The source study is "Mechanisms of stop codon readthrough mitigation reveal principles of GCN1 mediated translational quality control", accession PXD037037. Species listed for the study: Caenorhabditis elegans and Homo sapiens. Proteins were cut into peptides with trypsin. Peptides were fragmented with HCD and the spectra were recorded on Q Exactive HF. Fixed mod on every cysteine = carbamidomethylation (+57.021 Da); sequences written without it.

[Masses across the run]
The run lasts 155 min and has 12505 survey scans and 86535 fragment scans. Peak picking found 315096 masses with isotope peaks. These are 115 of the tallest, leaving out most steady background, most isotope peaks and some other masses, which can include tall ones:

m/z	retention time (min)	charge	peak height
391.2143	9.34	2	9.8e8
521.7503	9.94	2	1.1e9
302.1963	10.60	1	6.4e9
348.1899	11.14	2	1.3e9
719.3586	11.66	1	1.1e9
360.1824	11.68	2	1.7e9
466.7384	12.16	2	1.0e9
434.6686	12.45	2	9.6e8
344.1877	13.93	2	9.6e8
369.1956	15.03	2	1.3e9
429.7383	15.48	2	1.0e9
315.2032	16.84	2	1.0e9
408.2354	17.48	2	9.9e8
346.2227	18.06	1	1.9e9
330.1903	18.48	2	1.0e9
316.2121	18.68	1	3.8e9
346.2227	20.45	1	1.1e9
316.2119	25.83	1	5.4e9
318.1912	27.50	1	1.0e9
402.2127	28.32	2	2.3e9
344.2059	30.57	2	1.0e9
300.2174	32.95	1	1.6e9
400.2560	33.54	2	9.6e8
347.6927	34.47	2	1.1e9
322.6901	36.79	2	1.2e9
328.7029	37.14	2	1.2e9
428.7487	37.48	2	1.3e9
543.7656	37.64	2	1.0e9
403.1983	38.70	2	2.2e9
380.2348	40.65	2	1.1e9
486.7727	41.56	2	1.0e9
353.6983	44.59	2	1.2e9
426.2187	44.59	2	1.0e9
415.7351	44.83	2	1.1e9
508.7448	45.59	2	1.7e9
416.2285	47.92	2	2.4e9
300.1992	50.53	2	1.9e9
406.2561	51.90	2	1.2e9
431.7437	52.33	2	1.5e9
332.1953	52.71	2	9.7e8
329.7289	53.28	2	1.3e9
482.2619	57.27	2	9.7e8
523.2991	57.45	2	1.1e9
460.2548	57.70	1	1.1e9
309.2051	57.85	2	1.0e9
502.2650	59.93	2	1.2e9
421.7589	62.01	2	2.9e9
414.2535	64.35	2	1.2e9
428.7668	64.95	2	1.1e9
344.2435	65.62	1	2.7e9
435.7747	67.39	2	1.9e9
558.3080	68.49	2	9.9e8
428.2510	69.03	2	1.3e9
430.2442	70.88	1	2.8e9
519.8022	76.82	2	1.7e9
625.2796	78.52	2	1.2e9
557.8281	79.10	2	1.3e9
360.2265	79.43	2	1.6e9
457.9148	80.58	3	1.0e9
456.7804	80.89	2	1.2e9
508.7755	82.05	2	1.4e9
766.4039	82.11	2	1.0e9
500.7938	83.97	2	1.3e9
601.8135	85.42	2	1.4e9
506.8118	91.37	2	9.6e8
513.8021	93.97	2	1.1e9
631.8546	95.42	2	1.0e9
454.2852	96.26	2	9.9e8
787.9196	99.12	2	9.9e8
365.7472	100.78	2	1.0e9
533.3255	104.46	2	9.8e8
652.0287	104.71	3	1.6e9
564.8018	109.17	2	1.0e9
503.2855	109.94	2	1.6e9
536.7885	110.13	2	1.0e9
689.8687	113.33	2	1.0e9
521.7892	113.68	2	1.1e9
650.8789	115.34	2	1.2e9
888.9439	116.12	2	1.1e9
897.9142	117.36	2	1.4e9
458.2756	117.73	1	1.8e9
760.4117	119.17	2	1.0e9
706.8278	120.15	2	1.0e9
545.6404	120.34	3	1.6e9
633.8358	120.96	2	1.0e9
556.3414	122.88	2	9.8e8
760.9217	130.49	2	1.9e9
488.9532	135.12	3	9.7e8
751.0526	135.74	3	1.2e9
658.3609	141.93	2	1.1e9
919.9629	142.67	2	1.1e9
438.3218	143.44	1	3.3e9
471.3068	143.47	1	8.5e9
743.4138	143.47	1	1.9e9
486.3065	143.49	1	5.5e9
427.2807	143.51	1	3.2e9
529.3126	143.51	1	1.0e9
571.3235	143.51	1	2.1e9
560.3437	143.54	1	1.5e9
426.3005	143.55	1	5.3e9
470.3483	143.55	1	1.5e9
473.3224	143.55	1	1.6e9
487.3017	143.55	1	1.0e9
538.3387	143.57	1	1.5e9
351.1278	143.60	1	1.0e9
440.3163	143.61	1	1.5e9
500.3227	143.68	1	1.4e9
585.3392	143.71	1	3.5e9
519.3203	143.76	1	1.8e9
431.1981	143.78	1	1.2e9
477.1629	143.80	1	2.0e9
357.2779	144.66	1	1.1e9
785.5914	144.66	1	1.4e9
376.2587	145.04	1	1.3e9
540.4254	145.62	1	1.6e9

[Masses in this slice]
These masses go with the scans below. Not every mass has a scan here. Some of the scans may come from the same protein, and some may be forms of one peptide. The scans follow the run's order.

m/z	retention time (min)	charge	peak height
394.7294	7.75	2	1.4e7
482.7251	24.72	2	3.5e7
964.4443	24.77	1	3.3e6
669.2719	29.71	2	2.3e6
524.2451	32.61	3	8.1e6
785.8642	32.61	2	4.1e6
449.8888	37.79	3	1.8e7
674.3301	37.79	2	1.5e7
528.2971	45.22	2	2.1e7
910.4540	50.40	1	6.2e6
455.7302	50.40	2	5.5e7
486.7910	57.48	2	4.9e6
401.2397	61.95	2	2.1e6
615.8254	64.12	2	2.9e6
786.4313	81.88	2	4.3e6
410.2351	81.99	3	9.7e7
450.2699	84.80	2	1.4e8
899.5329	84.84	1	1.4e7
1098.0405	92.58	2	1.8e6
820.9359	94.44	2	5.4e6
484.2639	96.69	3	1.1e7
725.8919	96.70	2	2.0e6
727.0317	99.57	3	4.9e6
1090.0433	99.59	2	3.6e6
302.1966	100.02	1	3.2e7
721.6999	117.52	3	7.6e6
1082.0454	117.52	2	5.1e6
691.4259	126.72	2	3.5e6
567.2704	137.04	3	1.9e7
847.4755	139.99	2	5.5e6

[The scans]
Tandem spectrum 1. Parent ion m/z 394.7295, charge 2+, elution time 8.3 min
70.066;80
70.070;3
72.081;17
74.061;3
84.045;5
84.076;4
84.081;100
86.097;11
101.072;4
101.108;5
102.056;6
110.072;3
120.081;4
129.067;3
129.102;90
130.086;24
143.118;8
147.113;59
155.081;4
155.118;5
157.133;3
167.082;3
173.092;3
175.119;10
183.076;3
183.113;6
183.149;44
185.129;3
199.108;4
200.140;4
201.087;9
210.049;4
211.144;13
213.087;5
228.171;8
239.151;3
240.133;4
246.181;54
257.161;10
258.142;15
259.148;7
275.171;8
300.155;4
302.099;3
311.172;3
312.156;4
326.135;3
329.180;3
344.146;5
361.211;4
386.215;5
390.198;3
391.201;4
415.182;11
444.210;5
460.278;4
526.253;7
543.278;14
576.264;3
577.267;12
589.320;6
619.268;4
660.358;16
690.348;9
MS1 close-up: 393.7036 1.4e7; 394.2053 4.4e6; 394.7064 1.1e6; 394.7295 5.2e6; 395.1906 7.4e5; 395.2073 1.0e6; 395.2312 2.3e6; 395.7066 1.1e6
Possible identities:
#1 KAEVDVK (99%)
From: Intermediate filament protein ifb-1 (ifb-1, Q19289)
Marked peaks: 72.081 imm(V); 84.045 imm(E-H2O); 84.081 imm(K-NH3); 101.108 a1; 102.056 imm(E); 129.102 y1-H2O; 130.086 y1-NH3; 147.113 y1; 183.113 b2-NH3; 200.140 b2; 228.171 y2-H2O; 246.181 y2; 300.155 internal-AEV; 311.172 b3-H2O; 312.156 b3-NH3; 326.135 internal-EVD-H2O; 329.180 b3; 344.146 internal-EVD; 361.211 y3; 386.215 prec-NH3++; 415.182 internal-AEVD; 460.278 y4; 526.253 b5-NH3; 543.278 b5; 589.320 y5; 660.358 y6

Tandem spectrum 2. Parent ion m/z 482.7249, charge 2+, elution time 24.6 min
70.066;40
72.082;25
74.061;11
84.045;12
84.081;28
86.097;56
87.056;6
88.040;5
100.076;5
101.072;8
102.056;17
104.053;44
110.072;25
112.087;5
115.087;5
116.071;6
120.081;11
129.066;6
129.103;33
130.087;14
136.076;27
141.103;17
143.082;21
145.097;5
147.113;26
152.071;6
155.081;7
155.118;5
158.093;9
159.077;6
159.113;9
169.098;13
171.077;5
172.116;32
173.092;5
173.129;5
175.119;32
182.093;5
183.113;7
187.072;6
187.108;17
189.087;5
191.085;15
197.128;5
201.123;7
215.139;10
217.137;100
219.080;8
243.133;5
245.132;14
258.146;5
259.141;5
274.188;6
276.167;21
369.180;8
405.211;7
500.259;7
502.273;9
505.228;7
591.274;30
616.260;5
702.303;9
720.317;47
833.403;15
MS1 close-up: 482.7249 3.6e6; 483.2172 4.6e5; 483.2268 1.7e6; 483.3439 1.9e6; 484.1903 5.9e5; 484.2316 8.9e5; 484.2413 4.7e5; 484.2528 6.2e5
Possible identities:
#1 MLEGEETR (99%)
From: Intermediate filament protein ifb-1 (ifb-1, Q19289)
Marked peaks: 74.061 imm(T); 84.045 imm(E-H2O); 86.097 imm(L/I); 102.056 imm(E); 104.053 imm(M); 112.087 imm(R-NH3); 158.093 y1-NH3; 175.119 y1; 217.137 a2; 245.132 b2; 259.141 y2-NH3; 276.167 y2; 405.211 y3; 591.274 y5; 702.303 y6-H2O; 720.317 y6; 833.403 y7

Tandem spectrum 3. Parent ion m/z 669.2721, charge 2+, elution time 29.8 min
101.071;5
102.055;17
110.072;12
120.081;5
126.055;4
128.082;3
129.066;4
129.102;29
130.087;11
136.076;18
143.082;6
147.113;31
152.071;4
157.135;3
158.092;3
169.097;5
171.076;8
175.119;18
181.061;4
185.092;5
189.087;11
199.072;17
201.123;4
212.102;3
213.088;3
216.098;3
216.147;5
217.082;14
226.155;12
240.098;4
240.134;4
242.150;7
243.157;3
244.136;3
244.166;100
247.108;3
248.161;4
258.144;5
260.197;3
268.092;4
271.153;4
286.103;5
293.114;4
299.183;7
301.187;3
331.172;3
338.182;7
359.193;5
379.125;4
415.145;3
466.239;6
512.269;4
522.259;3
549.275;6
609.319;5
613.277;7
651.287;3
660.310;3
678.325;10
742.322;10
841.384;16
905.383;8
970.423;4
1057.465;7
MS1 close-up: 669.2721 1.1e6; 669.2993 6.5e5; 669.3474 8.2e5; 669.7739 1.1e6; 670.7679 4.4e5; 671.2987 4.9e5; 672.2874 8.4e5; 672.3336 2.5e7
Possible identities:
#1 ESSEYEM(+15.99)QYR (99%)
From: Intermediate filament protein ifb-1 (ifb-1, Q19289)
Marked peaks: 101.071 imm(Q); 102.055 a1; 136.076 imm(Y); 158.092 y1-NH3; 175.119 y1; 189.087 a2; 199.072 b2-H2O; 217.082 b2; 286.103 b3-H2O; 338.182 y2; 415.145 b4-H2O; 466.239 y3; 549.275 y4-CH4SO; 613.277 y4; 678.325 y5-CH4SO; 742.322 y5; 841.384 y6-CH4SO; 905.383 y6; 970.423 y7-CH4SO; 1057.465 y8-CH4SO

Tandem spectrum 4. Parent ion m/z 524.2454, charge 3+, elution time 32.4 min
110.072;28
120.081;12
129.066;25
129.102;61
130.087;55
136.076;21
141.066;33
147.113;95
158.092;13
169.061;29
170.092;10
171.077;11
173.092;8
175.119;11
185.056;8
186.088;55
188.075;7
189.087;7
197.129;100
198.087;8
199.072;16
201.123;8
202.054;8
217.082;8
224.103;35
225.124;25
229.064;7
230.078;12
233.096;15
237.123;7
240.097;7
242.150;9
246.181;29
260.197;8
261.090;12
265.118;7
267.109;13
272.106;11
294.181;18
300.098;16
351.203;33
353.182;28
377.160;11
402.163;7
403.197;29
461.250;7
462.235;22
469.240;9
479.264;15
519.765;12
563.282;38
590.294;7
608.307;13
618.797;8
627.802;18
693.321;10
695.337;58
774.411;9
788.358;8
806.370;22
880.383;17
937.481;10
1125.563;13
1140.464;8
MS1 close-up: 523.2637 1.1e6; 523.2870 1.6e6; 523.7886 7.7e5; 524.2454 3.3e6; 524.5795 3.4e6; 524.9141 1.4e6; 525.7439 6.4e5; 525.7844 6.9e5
Possible identities:
#1 ANMESTYQRDEVK (99%)
From: Intermediate filament protein ifb-1 (ifb-1, Q19289)
Marked peaks: 129.102 y1-H2O; 130.087 y1-NH3; 136.076 imm(Y); 147.113 y1; 158.092 a2; 169.061 b2-NH3; 186.088 b2; 246.181 y2; 300.098 b3-NH3; 469.240 y7++; 519.765 y8++; 563.282 y9++; 618.797 y10-H2O++; 627.802 y10++; 693.321 y11++; 774.411 y6; 937.481 y7; 1125.563 y9

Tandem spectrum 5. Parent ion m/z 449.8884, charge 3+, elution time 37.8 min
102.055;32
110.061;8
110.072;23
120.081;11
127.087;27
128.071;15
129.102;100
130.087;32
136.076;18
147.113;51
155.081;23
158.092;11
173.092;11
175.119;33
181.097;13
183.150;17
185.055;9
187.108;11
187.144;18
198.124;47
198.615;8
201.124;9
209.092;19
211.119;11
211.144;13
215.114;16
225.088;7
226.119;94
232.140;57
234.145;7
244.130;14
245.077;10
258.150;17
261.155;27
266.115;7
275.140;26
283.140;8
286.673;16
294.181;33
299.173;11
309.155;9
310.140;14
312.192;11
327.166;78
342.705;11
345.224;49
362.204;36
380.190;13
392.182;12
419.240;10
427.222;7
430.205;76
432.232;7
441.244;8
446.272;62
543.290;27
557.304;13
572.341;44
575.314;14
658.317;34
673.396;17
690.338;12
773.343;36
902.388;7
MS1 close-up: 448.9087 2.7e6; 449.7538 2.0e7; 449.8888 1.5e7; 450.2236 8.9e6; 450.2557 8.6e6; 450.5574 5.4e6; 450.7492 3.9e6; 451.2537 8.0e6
Possible identities:
#1 ARSDLDDETIGR (99%)
From: Intermediate filament protein ifb-1 (ifb-1, Q19289)
Marked peaks: 102.055 imm(E); 158.092 b3++; 175.119 y1; 211.119 b2-NH3; 215.114 y2-NH3; 232.140 y2; 345.224 y3; 430.205 b4; 446.272 y4; 543.290 b5; 557.304 y5-H2O; 575.314 y5; 658.317 b6; 690.338 y6; 773.343 b7; 902.388 b8

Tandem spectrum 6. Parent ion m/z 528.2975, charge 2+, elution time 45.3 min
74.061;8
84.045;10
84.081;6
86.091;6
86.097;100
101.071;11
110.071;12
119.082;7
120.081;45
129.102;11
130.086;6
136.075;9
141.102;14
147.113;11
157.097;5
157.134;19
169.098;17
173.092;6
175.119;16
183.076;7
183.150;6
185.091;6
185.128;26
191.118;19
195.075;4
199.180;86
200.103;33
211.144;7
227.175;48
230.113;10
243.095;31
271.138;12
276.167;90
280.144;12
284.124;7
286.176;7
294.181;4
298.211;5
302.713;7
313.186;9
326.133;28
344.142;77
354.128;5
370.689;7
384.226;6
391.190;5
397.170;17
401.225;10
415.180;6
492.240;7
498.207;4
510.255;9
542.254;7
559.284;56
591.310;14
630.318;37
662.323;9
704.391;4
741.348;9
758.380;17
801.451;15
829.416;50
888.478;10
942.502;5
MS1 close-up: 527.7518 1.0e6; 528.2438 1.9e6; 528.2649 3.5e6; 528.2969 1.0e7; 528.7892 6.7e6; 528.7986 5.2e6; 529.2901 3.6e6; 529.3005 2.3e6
Possible identities:
#1 LLAQAPADTR (99%)
From: Intermediate filament protein ifb-1 (ifb-1, Q19289) (or a close relative)
Marked peaks: 74.061 imm(T); 84.045 imm(Q-NH3); 86.097 imm(L/I); 101.071 imm(Q); 141.102 internal-AP-CO; 157.134 internal-LA-CO; 169.098 internal-AP; 175.119 y1; 185.128 internal-LA; 199.180 a2; 200.103 internal-AQ; 227.175 b2; 271.138 y5-H2O++; 276.167 y2; 280.144 y5++; 284.124 internal-PAD; 298.211 b3; 313.186 internal-LAQ; 370.689 y7-H2O++; 384.226 internal-LAQA; 391.190 y3; 542.254 y5-NH3; 559.284 y5; 630.318 y6; 741.348 y7-NH3; 758.380 y7; 829.416 y8; 942.502 y9

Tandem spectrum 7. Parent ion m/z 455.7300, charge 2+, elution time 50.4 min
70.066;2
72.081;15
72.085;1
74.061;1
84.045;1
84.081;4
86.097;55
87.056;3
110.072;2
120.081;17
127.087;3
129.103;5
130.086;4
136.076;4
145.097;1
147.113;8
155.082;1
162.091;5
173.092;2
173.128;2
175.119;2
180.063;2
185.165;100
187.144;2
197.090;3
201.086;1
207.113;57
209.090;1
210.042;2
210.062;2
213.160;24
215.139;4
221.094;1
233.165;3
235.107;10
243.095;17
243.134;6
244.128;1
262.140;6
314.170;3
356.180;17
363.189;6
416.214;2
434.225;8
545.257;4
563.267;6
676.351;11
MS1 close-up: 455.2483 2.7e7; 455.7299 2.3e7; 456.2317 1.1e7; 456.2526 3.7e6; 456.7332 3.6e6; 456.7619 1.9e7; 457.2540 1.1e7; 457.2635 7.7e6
Possible identities:
#1 SFLEATDK (99%)
From: Intermediate filament protein ifb-1 (ifb-1, Q19289)
Marked peaks: 74.061 imm(T); 84.045 imm(E-H2O); 84.081 imm(K-NH3); 86.097 imm(L/I); 120.081 imm(F); 129.103 y1-H2O; 130.086 y1-NH3; 145.097 internal-AT-CO; 147.113 y1; 155.082 internal-AT-H2O; 173.092 internal-AT; 201.086 internal-EA; 207.113 a2; 215.139 internal-LE-CO; 235.107 b2; 243.134 internal-LE; 244.128 y2-H2O; 262.140 y2; 314.170 internal-LEA; 363.189 y3; 416.214 y4-H2O; 434.225 y4; 545.257 y5-H2O; 563.267 y5; 676.351 y6

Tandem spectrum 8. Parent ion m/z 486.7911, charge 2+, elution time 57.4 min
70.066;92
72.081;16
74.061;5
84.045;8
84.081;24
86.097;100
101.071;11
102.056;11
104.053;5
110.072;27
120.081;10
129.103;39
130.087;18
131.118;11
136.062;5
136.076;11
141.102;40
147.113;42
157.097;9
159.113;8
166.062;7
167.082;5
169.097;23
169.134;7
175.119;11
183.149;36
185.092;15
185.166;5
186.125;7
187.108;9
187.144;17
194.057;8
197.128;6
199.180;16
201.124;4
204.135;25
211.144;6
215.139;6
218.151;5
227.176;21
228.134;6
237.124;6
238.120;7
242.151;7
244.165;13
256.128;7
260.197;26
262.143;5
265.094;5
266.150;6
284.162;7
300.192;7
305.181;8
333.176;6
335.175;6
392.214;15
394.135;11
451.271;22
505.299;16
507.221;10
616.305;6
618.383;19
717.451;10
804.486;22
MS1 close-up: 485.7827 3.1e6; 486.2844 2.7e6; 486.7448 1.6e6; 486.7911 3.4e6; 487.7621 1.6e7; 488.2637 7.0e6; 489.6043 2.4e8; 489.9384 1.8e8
Possible identities:
#1 APSVILSSAK (99%)
From: BPI1 domain-containing protein (CELE_F10D11.6, H9G2Z8)
Marked peaks: 70.066 imm(P); 72.081 imm(V); 84.081 imm(K-NH3); 86.097 imm(L/I); 129.103 y1-H2O; 130.087 y1-NH3; 141.102 a2; 147.113 y1; 157.097 internal-PS-CO; 159.113 internal-SV-CO; 167.082 internal-PS-H2O; 169.097 b2; 185.092 internal-PS; 187.108 internal-SV; 199.180 internal-IL-CO; 201.124 y2-NH3; 218.151 y2; 227.176 internal-IL; 228.134 a3; 238.120 b3-H2O; 256.128 b3; 266.150 internal-PSV-H2O; 284.162 internal-PSV; 300.192 internal-SVI; 305.181 y3; 392.214 y4; 451.271 y9++; 505.299 y5; 618.383 y6; 717.451 y7; 804.486 y8

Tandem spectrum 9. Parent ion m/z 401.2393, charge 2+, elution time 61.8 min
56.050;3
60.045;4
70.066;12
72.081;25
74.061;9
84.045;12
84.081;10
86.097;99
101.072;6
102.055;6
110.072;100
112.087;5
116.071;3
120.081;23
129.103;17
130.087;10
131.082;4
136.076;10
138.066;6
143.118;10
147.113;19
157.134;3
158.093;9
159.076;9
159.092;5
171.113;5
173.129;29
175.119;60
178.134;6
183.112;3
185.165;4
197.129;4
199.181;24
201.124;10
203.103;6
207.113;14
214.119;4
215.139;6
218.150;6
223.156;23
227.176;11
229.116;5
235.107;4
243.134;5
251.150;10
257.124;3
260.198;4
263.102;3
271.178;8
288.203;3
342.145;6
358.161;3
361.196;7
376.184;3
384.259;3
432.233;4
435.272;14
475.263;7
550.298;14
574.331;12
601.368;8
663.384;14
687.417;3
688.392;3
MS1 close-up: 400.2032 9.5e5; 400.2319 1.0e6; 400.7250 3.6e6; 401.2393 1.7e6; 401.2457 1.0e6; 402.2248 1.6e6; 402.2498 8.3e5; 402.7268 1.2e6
Possible identities:
#1 IEDILAK (25%)
#2 LEDLLAK (25%)
#3 LEDILAK (25%)
From: Lamin-B1 (LMNB1, P20700, Homo sapiens) (or a close relative), if the peptide is right
Marked peaks under the best match: 84.045 imm(E-H2O); 84.081 imm(K-NH3); 86.097 imm(L/I); 102.055 imm(E); 129.103 y1-H2O; 130.087 y1-NH3; 147.113 y1; 201.124 y2-NH3; 215.139 a2; 218.150 y2; 243.134 b2; 358.161 b3; 688.392 y6

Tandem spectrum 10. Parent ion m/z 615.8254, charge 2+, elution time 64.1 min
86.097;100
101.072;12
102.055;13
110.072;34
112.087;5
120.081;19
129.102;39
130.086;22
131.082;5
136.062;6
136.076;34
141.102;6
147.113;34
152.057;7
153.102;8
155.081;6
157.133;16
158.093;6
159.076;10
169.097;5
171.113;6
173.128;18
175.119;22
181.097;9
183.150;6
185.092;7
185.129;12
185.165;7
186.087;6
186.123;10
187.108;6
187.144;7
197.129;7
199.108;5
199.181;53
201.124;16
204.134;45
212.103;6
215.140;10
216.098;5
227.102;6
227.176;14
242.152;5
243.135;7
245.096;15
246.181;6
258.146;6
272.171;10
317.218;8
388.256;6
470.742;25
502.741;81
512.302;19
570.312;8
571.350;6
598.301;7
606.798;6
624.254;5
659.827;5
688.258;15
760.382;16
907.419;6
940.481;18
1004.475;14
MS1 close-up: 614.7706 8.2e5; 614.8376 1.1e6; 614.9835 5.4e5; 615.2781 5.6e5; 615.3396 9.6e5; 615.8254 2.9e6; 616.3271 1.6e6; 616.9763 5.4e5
Possible identities:
#1 LLPM(+15.99)NEEAIGK (99%)
From: Protein hsr-9 (hsr-9, Q7JKP6)
Marked peaks: 86.097 imm(L/I); 102.055 imm(E); 129.102 y1-H2O; 130.086 y1-NH3; 147.113 y1; 157.133 internal-AI-CO; 171.113 internal-IG; 185.129 internal-AI; 186.123 y2-H2O; 187.108 y2-NH3; 199.181 a2; 204.134 y2; 227.176 b2; 242.152 internal-AIG; 245.096 internal-PM(+15.99); 317.218 y3; 388.256 y4; 470.742 y9-CH4SO++; 502.741 y9++; 688.258 internal-PM(+15.99)NEEA; 760.382 y7; 907.419 y8; 1004.475 y9

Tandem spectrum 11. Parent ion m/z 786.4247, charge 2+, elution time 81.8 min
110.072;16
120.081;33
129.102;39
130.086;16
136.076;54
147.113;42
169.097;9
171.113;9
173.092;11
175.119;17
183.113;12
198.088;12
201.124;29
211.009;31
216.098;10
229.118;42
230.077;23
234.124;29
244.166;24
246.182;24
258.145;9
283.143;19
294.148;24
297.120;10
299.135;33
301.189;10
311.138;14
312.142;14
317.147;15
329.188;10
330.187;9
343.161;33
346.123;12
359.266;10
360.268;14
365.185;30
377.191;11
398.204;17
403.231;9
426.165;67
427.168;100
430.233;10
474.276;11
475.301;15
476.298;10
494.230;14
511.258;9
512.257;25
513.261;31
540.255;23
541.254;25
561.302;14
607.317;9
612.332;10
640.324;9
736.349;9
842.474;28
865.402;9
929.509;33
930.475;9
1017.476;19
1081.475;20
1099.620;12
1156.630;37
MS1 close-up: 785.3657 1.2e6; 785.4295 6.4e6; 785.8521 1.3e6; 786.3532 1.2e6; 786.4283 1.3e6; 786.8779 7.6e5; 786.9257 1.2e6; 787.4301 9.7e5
Possible identities:
#1 GSATVGGISPALSANAAK (99%)
From: Intermediate filament protein ifb-1 (ifb-1, Q19289)
Marked peaks: 129.102 y1-H2O; 130.086 y1-NH3; 147.113 y1; 198.088 b3-H2O; 201.124 y2-NH3; 216.098 b3; 258.145 internal-TVG; 299.135 b4-H2O; 317.147 b4; 398.204 b5-H2O; 403.231 y4; 474.276 y5; 561.302 y6; 842.474 y9; 929.509 y10; 1099.620 y12; 1156.630 y13

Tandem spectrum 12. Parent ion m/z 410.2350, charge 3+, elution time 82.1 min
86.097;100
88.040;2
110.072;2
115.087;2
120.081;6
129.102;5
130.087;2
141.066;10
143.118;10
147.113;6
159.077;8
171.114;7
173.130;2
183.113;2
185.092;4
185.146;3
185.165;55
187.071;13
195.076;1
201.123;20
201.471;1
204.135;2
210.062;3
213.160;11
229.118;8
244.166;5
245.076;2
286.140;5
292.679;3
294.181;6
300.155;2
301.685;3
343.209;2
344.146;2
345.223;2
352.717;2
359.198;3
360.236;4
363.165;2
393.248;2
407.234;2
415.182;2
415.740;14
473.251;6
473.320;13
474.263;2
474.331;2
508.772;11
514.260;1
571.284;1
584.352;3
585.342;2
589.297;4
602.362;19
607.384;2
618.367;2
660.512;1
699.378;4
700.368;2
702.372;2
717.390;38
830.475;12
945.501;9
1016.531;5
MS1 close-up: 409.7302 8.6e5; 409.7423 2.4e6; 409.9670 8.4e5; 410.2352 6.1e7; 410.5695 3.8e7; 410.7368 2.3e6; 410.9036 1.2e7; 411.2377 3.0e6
Possible identities:
#1 LVADLDELRGK (99%)
From: Intermediate filament protein ifb-1 (ifb-1, Q19289)
Marked peaks: 86.097 imm(L/I); 88.040 imm(D); 129.102 y1-H2O; 130.087 y1-NH3; 143.118 internal-VA-CO; 147.113 y1; 159.077 internal-AD-CO; 171.114 internal-VA; 185.165 a2; 187.071 internal-AD; 201.123 internal-DL-CO; 204.135 y2; 213.160 b2; 229.118 internal-DL; 245.076 internal-DE; 286.140 internal-VAD; 292.679 y5-H2O++; 300.155 internal-ADL; 301.685 y5++; 343.209 y3-NH3; 344.146 internal-DLD; 359.198 y6++; 360.236 y3; 415.182 internal-ADLD; 415.740 y7++; 473.251 y8++; 473.320 y4; 508.772 y9++; 514.260 internal-DELR; 584.352 y5-H2O; 602.362 y5; 699.378 y6-H2O; 700.368 y6-NH3; 717.390 y6; 830.475 y7; 945.501 y8; 1016.531 y9

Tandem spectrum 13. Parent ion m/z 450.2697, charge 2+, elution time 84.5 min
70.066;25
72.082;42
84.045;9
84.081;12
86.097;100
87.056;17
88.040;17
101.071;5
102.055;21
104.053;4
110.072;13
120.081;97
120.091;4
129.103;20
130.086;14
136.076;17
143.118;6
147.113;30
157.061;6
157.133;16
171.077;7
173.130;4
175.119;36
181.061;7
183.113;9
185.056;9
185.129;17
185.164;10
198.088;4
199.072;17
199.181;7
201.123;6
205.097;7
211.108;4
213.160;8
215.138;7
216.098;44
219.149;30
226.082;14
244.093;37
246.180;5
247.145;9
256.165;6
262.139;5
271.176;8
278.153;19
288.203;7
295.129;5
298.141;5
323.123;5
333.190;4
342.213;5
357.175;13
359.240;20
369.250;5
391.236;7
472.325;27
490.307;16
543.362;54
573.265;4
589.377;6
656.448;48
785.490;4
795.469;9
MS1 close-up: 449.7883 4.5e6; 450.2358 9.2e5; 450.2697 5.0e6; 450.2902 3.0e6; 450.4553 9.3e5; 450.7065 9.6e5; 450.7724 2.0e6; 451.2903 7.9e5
Possible identities:
#1 NELALAIR (98%)
From: Intermediate filament protein ifb-1 (ifb-1, Q19289) (or a close relative)
Marked peaks: 84.045 imm(E-H2O); 86.097 imm(L/I); 87.056 a1; 102.055 imm(E); 157.133 internal-LA-CO; 175.119 y1; 185.129 internal-LA; 216.098 a2; 226.082 b2-H2O; 244.093 b2; 256.165 internal-ALA; 271.176 y2-NH3; 288.203 y2; 342.213 y3-NH3; 357.175 b3; 359.240 y3; 369.250 internal-LALA; 472.325 y4; 543.362 y5; 656.448 y6; 785.490 y7

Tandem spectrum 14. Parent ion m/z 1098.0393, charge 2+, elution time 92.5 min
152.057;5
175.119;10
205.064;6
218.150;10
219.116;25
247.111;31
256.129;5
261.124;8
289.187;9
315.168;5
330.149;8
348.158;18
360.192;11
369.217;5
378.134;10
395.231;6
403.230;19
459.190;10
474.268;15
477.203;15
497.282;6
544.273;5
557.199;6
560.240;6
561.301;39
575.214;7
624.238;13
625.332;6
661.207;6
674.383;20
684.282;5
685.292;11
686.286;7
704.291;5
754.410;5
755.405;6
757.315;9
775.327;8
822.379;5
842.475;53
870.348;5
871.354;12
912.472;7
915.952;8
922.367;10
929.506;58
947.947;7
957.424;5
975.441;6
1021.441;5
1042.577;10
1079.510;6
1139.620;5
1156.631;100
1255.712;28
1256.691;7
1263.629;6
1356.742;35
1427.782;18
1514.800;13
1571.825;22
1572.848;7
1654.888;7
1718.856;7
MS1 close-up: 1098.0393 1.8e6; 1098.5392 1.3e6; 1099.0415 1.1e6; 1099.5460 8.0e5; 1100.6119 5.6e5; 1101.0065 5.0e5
Compared with scan 11, this peptide measures about 623.23 Da heavier. Shared peaks include scan 11's y4, y5, y6, y9, y10 and y13.
Possible identities:
#1 M(+15.99)VTEM(+15.99)GSATVGGISPALSANAAK (99%)
From: Intermediate filament protein ifb-1 (ifb-1, Q19289)
Marked peaks: 205.064 internal-M(+15.99)G; 218.150 y2; 219.116 a2; 247.111 b2; 256.129 internal-SPA; 289.187 y3; 315.168 internal-TVGG; 330.149 b3-H2O; 348.158 b3; 378.134 internal-TEM(+15.99); 403.230 y4; 459.190 b4-H2O; 474.268 y5; 477.203 b4; 544.273 y6-NH3; 560.240 b5-CH4SO; 561.301 y6; 624.238 b5; 674.383 y7; 704.291 b7-CH4SO; 775.327 b8-CH4SO; 842.475 y9; 912.472 y10-NH3; 915.952 y20-NH3++; 922.367 b9-H2O; 929.506 y10; 975.441 b10-CH4SO; 1021.441 b10-H2O; 1042.577 y11; 1139.620 y13-NH3; 1156.631 y13; 1255.712 y14; 1356.742 y15; 1427.782 y16; 1514.800 y17; 1571.825 y18; 1718.856 y19

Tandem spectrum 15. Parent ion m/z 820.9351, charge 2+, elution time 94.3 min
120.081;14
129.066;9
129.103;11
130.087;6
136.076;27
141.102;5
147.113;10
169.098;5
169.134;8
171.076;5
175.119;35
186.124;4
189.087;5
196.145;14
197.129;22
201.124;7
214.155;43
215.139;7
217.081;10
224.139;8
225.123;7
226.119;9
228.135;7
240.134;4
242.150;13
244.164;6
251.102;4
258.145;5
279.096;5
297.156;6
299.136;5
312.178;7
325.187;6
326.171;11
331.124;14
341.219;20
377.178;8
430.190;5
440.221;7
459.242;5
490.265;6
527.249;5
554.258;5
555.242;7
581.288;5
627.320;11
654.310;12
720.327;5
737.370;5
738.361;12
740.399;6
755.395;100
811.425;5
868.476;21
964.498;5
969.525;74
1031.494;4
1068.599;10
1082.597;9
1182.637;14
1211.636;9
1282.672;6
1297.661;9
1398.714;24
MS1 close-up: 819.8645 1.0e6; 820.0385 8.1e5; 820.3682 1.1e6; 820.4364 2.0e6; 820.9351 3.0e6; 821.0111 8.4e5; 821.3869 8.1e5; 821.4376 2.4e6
Possible identities:
#1 LSGTAEITQLHLSDR (99%)
From: BPI1 domain-containing protein (CELE_F10D11.6, H9G2Z8)
Marked peaks: 175.119 y1; 201.124 b2; 240.134 b3-H2O; 258.145 b3; 377.178 y3; 490.265 y4; 627.320 y5; 740.399 y6; 755.395 b8-H2O; 1082.597 y9; 1211.636 y10; 1282.672 y11
Probably co-isolated: QITDNVTIPAQFHR (2+), giving 242.150 b2; 312.178 y2; 868.476 y7; 969.525 y8; 1068.599 y9; 1182.637 y10; 1297.661 y11; 1398.714 y12

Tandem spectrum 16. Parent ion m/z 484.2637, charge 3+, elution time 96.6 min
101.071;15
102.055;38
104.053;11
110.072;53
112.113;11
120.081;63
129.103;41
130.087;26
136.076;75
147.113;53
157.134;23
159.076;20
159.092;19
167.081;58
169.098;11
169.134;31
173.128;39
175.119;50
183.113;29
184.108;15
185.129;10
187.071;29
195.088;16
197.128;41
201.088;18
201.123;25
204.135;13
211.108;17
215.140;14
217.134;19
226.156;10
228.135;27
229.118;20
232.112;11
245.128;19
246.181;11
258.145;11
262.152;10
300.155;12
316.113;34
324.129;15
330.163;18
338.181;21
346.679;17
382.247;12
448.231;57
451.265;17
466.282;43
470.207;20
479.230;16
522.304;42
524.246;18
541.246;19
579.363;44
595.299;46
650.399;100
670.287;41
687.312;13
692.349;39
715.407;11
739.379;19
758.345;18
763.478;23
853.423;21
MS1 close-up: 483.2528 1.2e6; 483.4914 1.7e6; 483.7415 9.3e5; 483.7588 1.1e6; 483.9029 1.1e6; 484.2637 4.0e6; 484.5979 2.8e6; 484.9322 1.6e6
Possible identities:
#1 QMLDAEIAIYRK (90%)
From: Intermediate filament protein ifb-1 (ifb-1, Q19289)
Marked peaks: 101.071 a1; 102.055 imm(E); 104.053 imm(M); 129.103 y1-H2O; 130.087 y1-NH3; 136.076 imm(Y); 147.113 y1; 232.112 a2; 300.155 internal-LDA; 316.113 internal-DAE; 382.247 y6++; 466.282 y3; 470.207 b4-H2O; 541.246 b5-H2O; 579.363 y4; 650.399 y5; 670.287 b6-H2O; 763.478 y6

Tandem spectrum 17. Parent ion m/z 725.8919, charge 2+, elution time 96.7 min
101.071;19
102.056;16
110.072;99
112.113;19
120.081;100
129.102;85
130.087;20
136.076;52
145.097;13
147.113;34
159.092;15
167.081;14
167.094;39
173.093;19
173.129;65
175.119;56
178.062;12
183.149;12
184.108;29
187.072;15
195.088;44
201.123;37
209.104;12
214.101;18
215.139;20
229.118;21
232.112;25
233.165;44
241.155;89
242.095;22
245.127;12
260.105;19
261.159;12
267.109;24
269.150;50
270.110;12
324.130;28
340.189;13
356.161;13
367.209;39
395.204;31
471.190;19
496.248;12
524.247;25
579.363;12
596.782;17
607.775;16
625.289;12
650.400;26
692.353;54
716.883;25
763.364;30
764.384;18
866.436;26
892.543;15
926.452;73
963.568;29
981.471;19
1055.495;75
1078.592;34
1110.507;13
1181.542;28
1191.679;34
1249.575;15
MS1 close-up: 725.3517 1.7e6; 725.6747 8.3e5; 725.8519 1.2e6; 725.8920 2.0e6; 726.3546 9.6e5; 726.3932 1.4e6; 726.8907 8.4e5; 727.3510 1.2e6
Same neutral mass as scan 16, in a different charge state and at about the same time. Shared peaks include scan 16's y1, y4 and y5.
Possible identities:
#1 QMLDAEIAIYRK (99%)
From: Intermediate filament protein ifb-1 (ifb-1, Q19289)
Marked peaks: 101.071 a1; 102.056 imm(E); 129.102 y1-H2O; 130.087 y1-NH3; 136.076 imm(Y); 147.113 y1; 232.112 a2; 242.095 b2-H2O; 260.105 b2; 356.161 b3-NH3; 471.190 b4-NH3; 579.363 y4; 650.400 y5; 716.883 prec-H2O++; 963.568 y8; 1078.592 y9; 1191.679 y10

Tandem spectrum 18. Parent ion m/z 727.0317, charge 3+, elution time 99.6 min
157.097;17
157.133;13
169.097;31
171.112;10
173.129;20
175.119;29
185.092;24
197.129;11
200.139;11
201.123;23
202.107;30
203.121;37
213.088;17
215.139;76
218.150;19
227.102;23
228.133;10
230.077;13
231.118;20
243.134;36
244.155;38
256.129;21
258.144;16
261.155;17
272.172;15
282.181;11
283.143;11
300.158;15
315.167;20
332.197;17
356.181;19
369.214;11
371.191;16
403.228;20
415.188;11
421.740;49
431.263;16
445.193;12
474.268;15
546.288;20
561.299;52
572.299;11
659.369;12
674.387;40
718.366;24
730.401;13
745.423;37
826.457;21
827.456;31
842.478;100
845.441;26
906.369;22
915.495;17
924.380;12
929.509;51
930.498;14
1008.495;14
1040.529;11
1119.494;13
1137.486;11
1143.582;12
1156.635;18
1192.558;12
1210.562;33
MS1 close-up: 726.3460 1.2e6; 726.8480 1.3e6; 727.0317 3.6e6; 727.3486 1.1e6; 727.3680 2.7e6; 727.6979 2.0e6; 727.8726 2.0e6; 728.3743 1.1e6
Compared with scan 14, the neutral mass is about 15.99 Da lighter. The peaks in common include that scan's y2, y4, y5, y6, y7, y9, y10 and y13. Shifted by that mass: scan 14's b2 to 231.118.
Possible identities:
#1 MVTEM(+15.99)GSATVGGISPALSANAAK (95%)
From: Intermediate filament protein ifb-1 (ifb-1, Q19289)
Marked peaks: 200.139 y2-H2O; 201.123 y2-NH3; 203.121 a2; 218.150 y2; 228.133 internal-GGI; 231.118 b2; 256.129 internal-SPA; 258.144 internal-TVG; 282.181 internal-PAL; 315.167 internal-TVGG; 369.214 internal-ISPA; 403.228 y4; 421.740 y9++; 474.268 y5; 561.299 y6; 674.387 y7; 745.423 y8; 842.478 y9; 906.369 b9-H2O; 924.380 b9; 929.509 y10; 1119.494 b12-H2O; 1137.486 b12; 1156.635 y13

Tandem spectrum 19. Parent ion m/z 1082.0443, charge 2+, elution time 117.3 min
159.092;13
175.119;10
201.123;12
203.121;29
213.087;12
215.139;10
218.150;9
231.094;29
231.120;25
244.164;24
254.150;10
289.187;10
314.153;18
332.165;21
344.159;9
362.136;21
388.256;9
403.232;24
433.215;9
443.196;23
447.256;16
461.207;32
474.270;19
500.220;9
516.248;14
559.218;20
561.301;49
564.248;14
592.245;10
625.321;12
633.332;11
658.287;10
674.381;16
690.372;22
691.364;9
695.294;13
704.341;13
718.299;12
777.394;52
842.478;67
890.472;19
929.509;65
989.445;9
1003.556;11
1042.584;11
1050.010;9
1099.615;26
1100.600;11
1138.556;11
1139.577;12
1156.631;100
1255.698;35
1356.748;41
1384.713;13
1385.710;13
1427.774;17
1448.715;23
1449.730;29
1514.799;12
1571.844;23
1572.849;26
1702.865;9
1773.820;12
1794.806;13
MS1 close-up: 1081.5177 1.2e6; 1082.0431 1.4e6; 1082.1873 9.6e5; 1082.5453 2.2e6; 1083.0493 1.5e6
Compared with scan 18, this peptide measures about 16.00 Da lighter. The peaks in common include scan 18's y2, y4, y5, y6, y7, y9, y10 and y13.
Possible identities:
#1 MVTEMGSATVGGISPALSANAAK (99%)
From: Intermediate filament protein ifb-1 (ifb-1, Q19289)
Marked peaks: 201.123 y2-NH3; 203.121 a2; 218.150 y2; 231.120 b2; 289.187 y3; 314.153 b3-H2O; 332.165 b3; 344.159 internal-SANA; 362.136 internal-TEM; 403.232 y4; 433.215 a4; 443.196 b4-H2O; 461.207 b4; 474.270 y5; 561.301 y6; 564.248 a5; 592.245 b5; 674.381 y7; 718.299 b7-H2O; 842.478 y9; 929.509 y10; 989.445 b10-H2O; 1042.584 y11; 1099.615 y12; 1156.631 y13; 1255.698 y14; 1356.748 y15; 1427.774 y16; 1514.799 y17; 1571.844 y18; 1572.849 y18 13C; 1702.865 y19

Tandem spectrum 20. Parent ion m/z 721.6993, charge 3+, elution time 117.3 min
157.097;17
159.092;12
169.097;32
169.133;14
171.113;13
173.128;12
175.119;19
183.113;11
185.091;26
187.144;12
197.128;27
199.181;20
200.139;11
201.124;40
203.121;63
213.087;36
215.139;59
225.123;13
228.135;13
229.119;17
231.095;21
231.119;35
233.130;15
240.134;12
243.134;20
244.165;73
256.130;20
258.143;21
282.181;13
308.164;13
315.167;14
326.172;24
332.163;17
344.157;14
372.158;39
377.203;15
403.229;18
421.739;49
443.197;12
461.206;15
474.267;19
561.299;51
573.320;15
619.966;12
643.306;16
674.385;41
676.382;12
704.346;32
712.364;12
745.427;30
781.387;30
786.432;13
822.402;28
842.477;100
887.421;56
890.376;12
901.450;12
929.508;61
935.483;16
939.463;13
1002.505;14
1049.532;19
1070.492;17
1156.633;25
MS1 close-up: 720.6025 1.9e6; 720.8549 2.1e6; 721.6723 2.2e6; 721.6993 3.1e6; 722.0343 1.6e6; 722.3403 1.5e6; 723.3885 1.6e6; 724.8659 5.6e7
The same neutral mass as scan 19, in a different charge state and at about the same time. The peaks in common include that scan's b4, y4, y5, y6, y7, y9, y10 and y13.
Possible identities:
#1 MVTEMGSATVGGISPALSANAAK (99%)
From: Intermediate filament protein ifb-1 (ifb-1, Q19289)
Marked peaks: 200.139 y2-H2O; 201.124 y2-NH3; 203.121 a2; 228.135 internal-GGI; 231.119 b2; 240.134 internal-TVG-H2O; 256.130 internal-SPA; 258.143 internal-TVG; 282.181 internal-PAL; 315.167 internal-TVGG; 332.163 b3; 344.157 internal-SANA; 403.229 y4; 421.739 y9++; 443.197 b4-H2O; 461.206 b4; 474.267 y5; 561.299 y6; 674.385 y7; 745.427 y8; 786.432 y18++; 842.477 y9; 890.376 b9-H2O; 929.508 y10; 1156.633 y13

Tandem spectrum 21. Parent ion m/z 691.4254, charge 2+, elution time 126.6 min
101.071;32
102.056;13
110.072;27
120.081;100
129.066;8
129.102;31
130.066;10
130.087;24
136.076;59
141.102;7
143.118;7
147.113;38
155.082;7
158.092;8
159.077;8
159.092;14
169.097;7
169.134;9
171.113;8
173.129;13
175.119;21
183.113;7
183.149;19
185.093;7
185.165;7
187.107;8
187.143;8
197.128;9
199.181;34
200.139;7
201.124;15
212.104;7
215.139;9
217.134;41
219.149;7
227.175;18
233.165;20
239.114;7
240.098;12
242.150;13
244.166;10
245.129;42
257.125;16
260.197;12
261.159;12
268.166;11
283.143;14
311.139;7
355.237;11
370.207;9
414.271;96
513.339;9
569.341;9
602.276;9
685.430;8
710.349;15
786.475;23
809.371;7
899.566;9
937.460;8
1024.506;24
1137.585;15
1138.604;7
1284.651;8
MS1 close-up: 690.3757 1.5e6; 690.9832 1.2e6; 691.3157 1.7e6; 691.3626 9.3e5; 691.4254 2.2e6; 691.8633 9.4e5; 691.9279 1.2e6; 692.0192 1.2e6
Possible identities:
#1 LLQQITTAVPGLK (99%)
From: Helicase SKI2W (skih-2, Q19103)
Marked peaks: 101.071 imm(Q); 129.102 y1-H2O; 130.087 y1-NH3; 147.113 y1; 199.181 a2; 227.175 b2; 260.197 y2; 268.166 internal-AVP; 355.237 b3; 370.207 internal-LQQ; 414.271 y4; 513.339 y5; 569.341 y11-H2O++; 685.430 y7; 786.475 y8; 899.566 y9

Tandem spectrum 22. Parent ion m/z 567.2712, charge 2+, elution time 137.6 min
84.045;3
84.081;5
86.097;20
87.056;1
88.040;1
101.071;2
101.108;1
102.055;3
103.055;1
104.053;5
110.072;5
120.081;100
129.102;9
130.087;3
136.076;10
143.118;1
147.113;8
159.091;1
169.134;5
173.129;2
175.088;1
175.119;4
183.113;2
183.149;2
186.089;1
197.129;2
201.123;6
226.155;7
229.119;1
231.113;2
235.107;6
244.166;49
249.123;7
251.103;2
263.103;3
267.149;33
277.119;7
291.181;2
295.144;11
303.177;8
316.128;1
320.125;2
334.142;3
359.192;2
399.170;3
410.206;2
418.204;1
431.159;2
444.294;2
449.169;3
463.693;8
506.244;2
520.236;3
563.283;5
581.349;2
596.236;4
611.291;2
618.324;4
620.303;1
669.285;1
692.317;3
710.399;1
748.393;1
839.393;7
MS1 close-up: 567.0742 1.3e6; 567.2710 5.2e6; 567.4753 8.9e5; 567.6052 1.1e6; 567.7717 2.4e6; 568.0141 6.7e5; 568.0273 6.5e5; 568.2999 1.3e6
Possible identities:
#1 FFFEGFDPK (99%)
From: Transmembrane protein 131 homolog (tmem-131, Q18264)
Marked peaks: 84.045 imm(E-H2O); 84.081 imm(K-NH3); 88.040 imm(D); 101.108 imm(K); 102.055 imm(E); 120.081 imm(F); 129.102 y1-H2O; 130.087 y1-NH3; 147.113 y1; 226.155 y2-H2O; 235.107 internal-FD-CO; 244.166 y2; 249.123 internal-FE-CO; 263.103 internal-FD; 267.149 a2; 277.119 internal-FE; 295.144 b2; 316.128 internal-FEG-H2O; 320.125 internal-GFD; 334.142 internal-FEG; 359.192 y3; 449.169 internal-EGFD; 563.283 y5; 839.393 y7

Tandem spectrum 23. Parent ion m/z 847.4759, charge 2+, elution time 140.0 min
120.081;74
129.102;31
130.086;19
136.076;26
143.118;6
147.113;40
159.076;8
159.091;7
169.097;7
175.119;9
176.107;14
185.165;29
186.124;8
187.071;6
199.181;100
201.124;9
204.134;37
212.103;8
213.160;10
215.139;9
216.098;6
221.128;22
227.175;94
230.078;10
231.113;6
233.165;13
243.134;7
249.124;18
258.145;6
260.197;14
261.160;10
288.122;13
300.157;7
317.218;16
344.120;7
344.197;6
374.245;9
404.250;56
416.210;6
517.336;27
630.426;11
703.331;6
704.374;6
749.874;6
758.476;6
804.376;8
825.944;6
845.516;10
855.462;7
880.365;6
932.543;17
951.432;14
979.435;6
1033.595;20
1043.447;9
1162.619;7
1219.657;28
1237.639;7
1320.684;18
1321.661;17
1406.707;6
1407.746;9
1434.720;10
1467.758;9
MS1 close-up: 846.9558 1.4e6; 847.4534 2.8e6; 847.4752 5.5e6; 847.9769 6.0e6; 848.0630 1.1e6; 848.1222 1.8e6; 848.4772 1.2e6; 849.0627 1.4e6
Possible identities:
#1 ILFTGETSSQIISLGK (99%)
From: WD_REPEATS_REGION domain-containing protein (npp-23, Q17872)
Marked peaks: 120.081 imm(F); 129.102 y1-H2O; 130.086 y1-NH3; 147.113 y1; 159.076 internal-TG; 186.124 y2-H2O; 187.071 internal-GE; 199.181 a2; 201.124 internal-IS; 204.134 y2; 216.098 internal-SQ; 221.128 internal-FT-CO; 227.175 b2; 231.113 internal-FT-H2O; 233.165 internal-LF-CO; 249.124 internal-FT; 258.145 internal-SLG; 261.160 internal-LF; 288.122 internal-TGE; 317.218 y3; 374.245 b3; 404.250 y4; 517.336 y5; 630.426 y6; 758.476 y7; 845.516 y8; 932.543 y9; 1033.595 y10; 1162.619 y11; 1219.657 y12; 1320.684 y13; 1467.758 y14

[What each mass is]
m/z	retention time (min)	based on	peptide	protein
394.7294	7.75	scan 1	KAEVDVK	ifb-1
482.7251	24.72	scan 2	MLEGEETR	ifb-1
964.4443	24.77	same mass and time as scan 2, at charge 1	MLEGEETR	ifb-1
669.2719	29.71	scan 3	ESSEYEM(+15.99)QYR	ifb-1
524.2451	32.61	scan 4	ANMESTYQRDEVK	ifb-1
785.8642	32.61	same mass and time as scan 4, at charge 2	ANMESTYQRDEVK	ifb-1
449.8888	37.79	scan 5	ARSDLDDETIGR	ifb-1
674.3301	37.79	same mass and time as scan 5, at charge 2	ARSDLDDETIGR	ifb-1
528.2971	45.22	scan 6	LLAQAPADTR	ifb-1 (or a close relative)
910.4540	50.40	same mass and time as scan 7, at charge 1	SFLEATDK	ifb-1
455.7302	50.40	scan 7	SFLEATDK	ifb-1
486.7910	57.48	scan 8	APSVILSSAK	BPI1 domain-containing protein (H9G2Z8)
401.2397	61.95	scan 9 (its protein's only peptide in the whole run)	IEDILAK (only a guess)	LMNB1 (or a close relative), if the peptide is right (rests on one peptide)
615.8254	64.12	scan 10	LLPM(+15.99)NEEAIGK	hsr-9
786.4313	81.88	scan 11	GSATVGGISPALSANAAK	ifb-1
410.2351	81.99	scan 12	LVADLDELRGK	ifb-1
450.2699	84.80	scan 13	NELALAIR	ifb-1 (or a close relative)
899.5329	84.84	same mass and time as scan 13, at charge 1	NELALAIR	ifb-1 (or a close relative)
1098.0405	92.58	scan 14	M(+15.99)VTEM(+15.99)GSATVGGISPALSANAAK	ifb-1
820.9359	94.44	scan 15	LSGTAEITQLHLSDR	BPI1 domain-containing protein (H9G2Z8)
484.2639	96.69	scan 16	QMLDAEIAIYRK	ifb-1
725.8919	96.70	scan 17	QMLDAEIAIYRK	ifb-1
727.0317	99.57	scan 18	MVTEM(+15.99)GSATVGGISPALSANAAK	ifb-1
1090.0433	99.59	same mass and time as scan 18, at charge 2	MVTEM(+15.99)GSATVGGISPALSANAAK	ifb-1
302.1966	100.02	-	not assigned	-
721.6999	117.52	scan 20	MVTEMGSATVGGISPALSANAAK	ifb-1
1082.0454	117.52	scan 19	MVTEMGSATVGGISPALSANAAK	ifb-1
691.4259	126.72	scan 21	LLQQITTAVPGLK	skih-2
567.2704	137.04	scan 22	FFFEGFDPK	tmem-131
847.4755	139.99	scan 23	ILFTGETSSQIISLGK	npp-23

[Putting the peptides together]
- Scans 1, 2, 3, 4, 5, 6, 7, 11, 12, 13, 14, 16, 17, 18, 19 and 20: 12 peptides of Intermediate filament protein ifb-1 (ifb-1, Q19289). These scans cover residues 6-15, 50-80, 109-119, 149-155, 229-240, 271-280, 285-292, 327-339 and 413-432 of its 589 residues. 2 of the peptides could also come from a close relative.
- Scans 8 and 15: 2 peptides of BPI1 domain-containing protein (CELE_F10D11.6, H9G2Z8). These scans cover residues 671-680 and 723-737 of its 817 residues.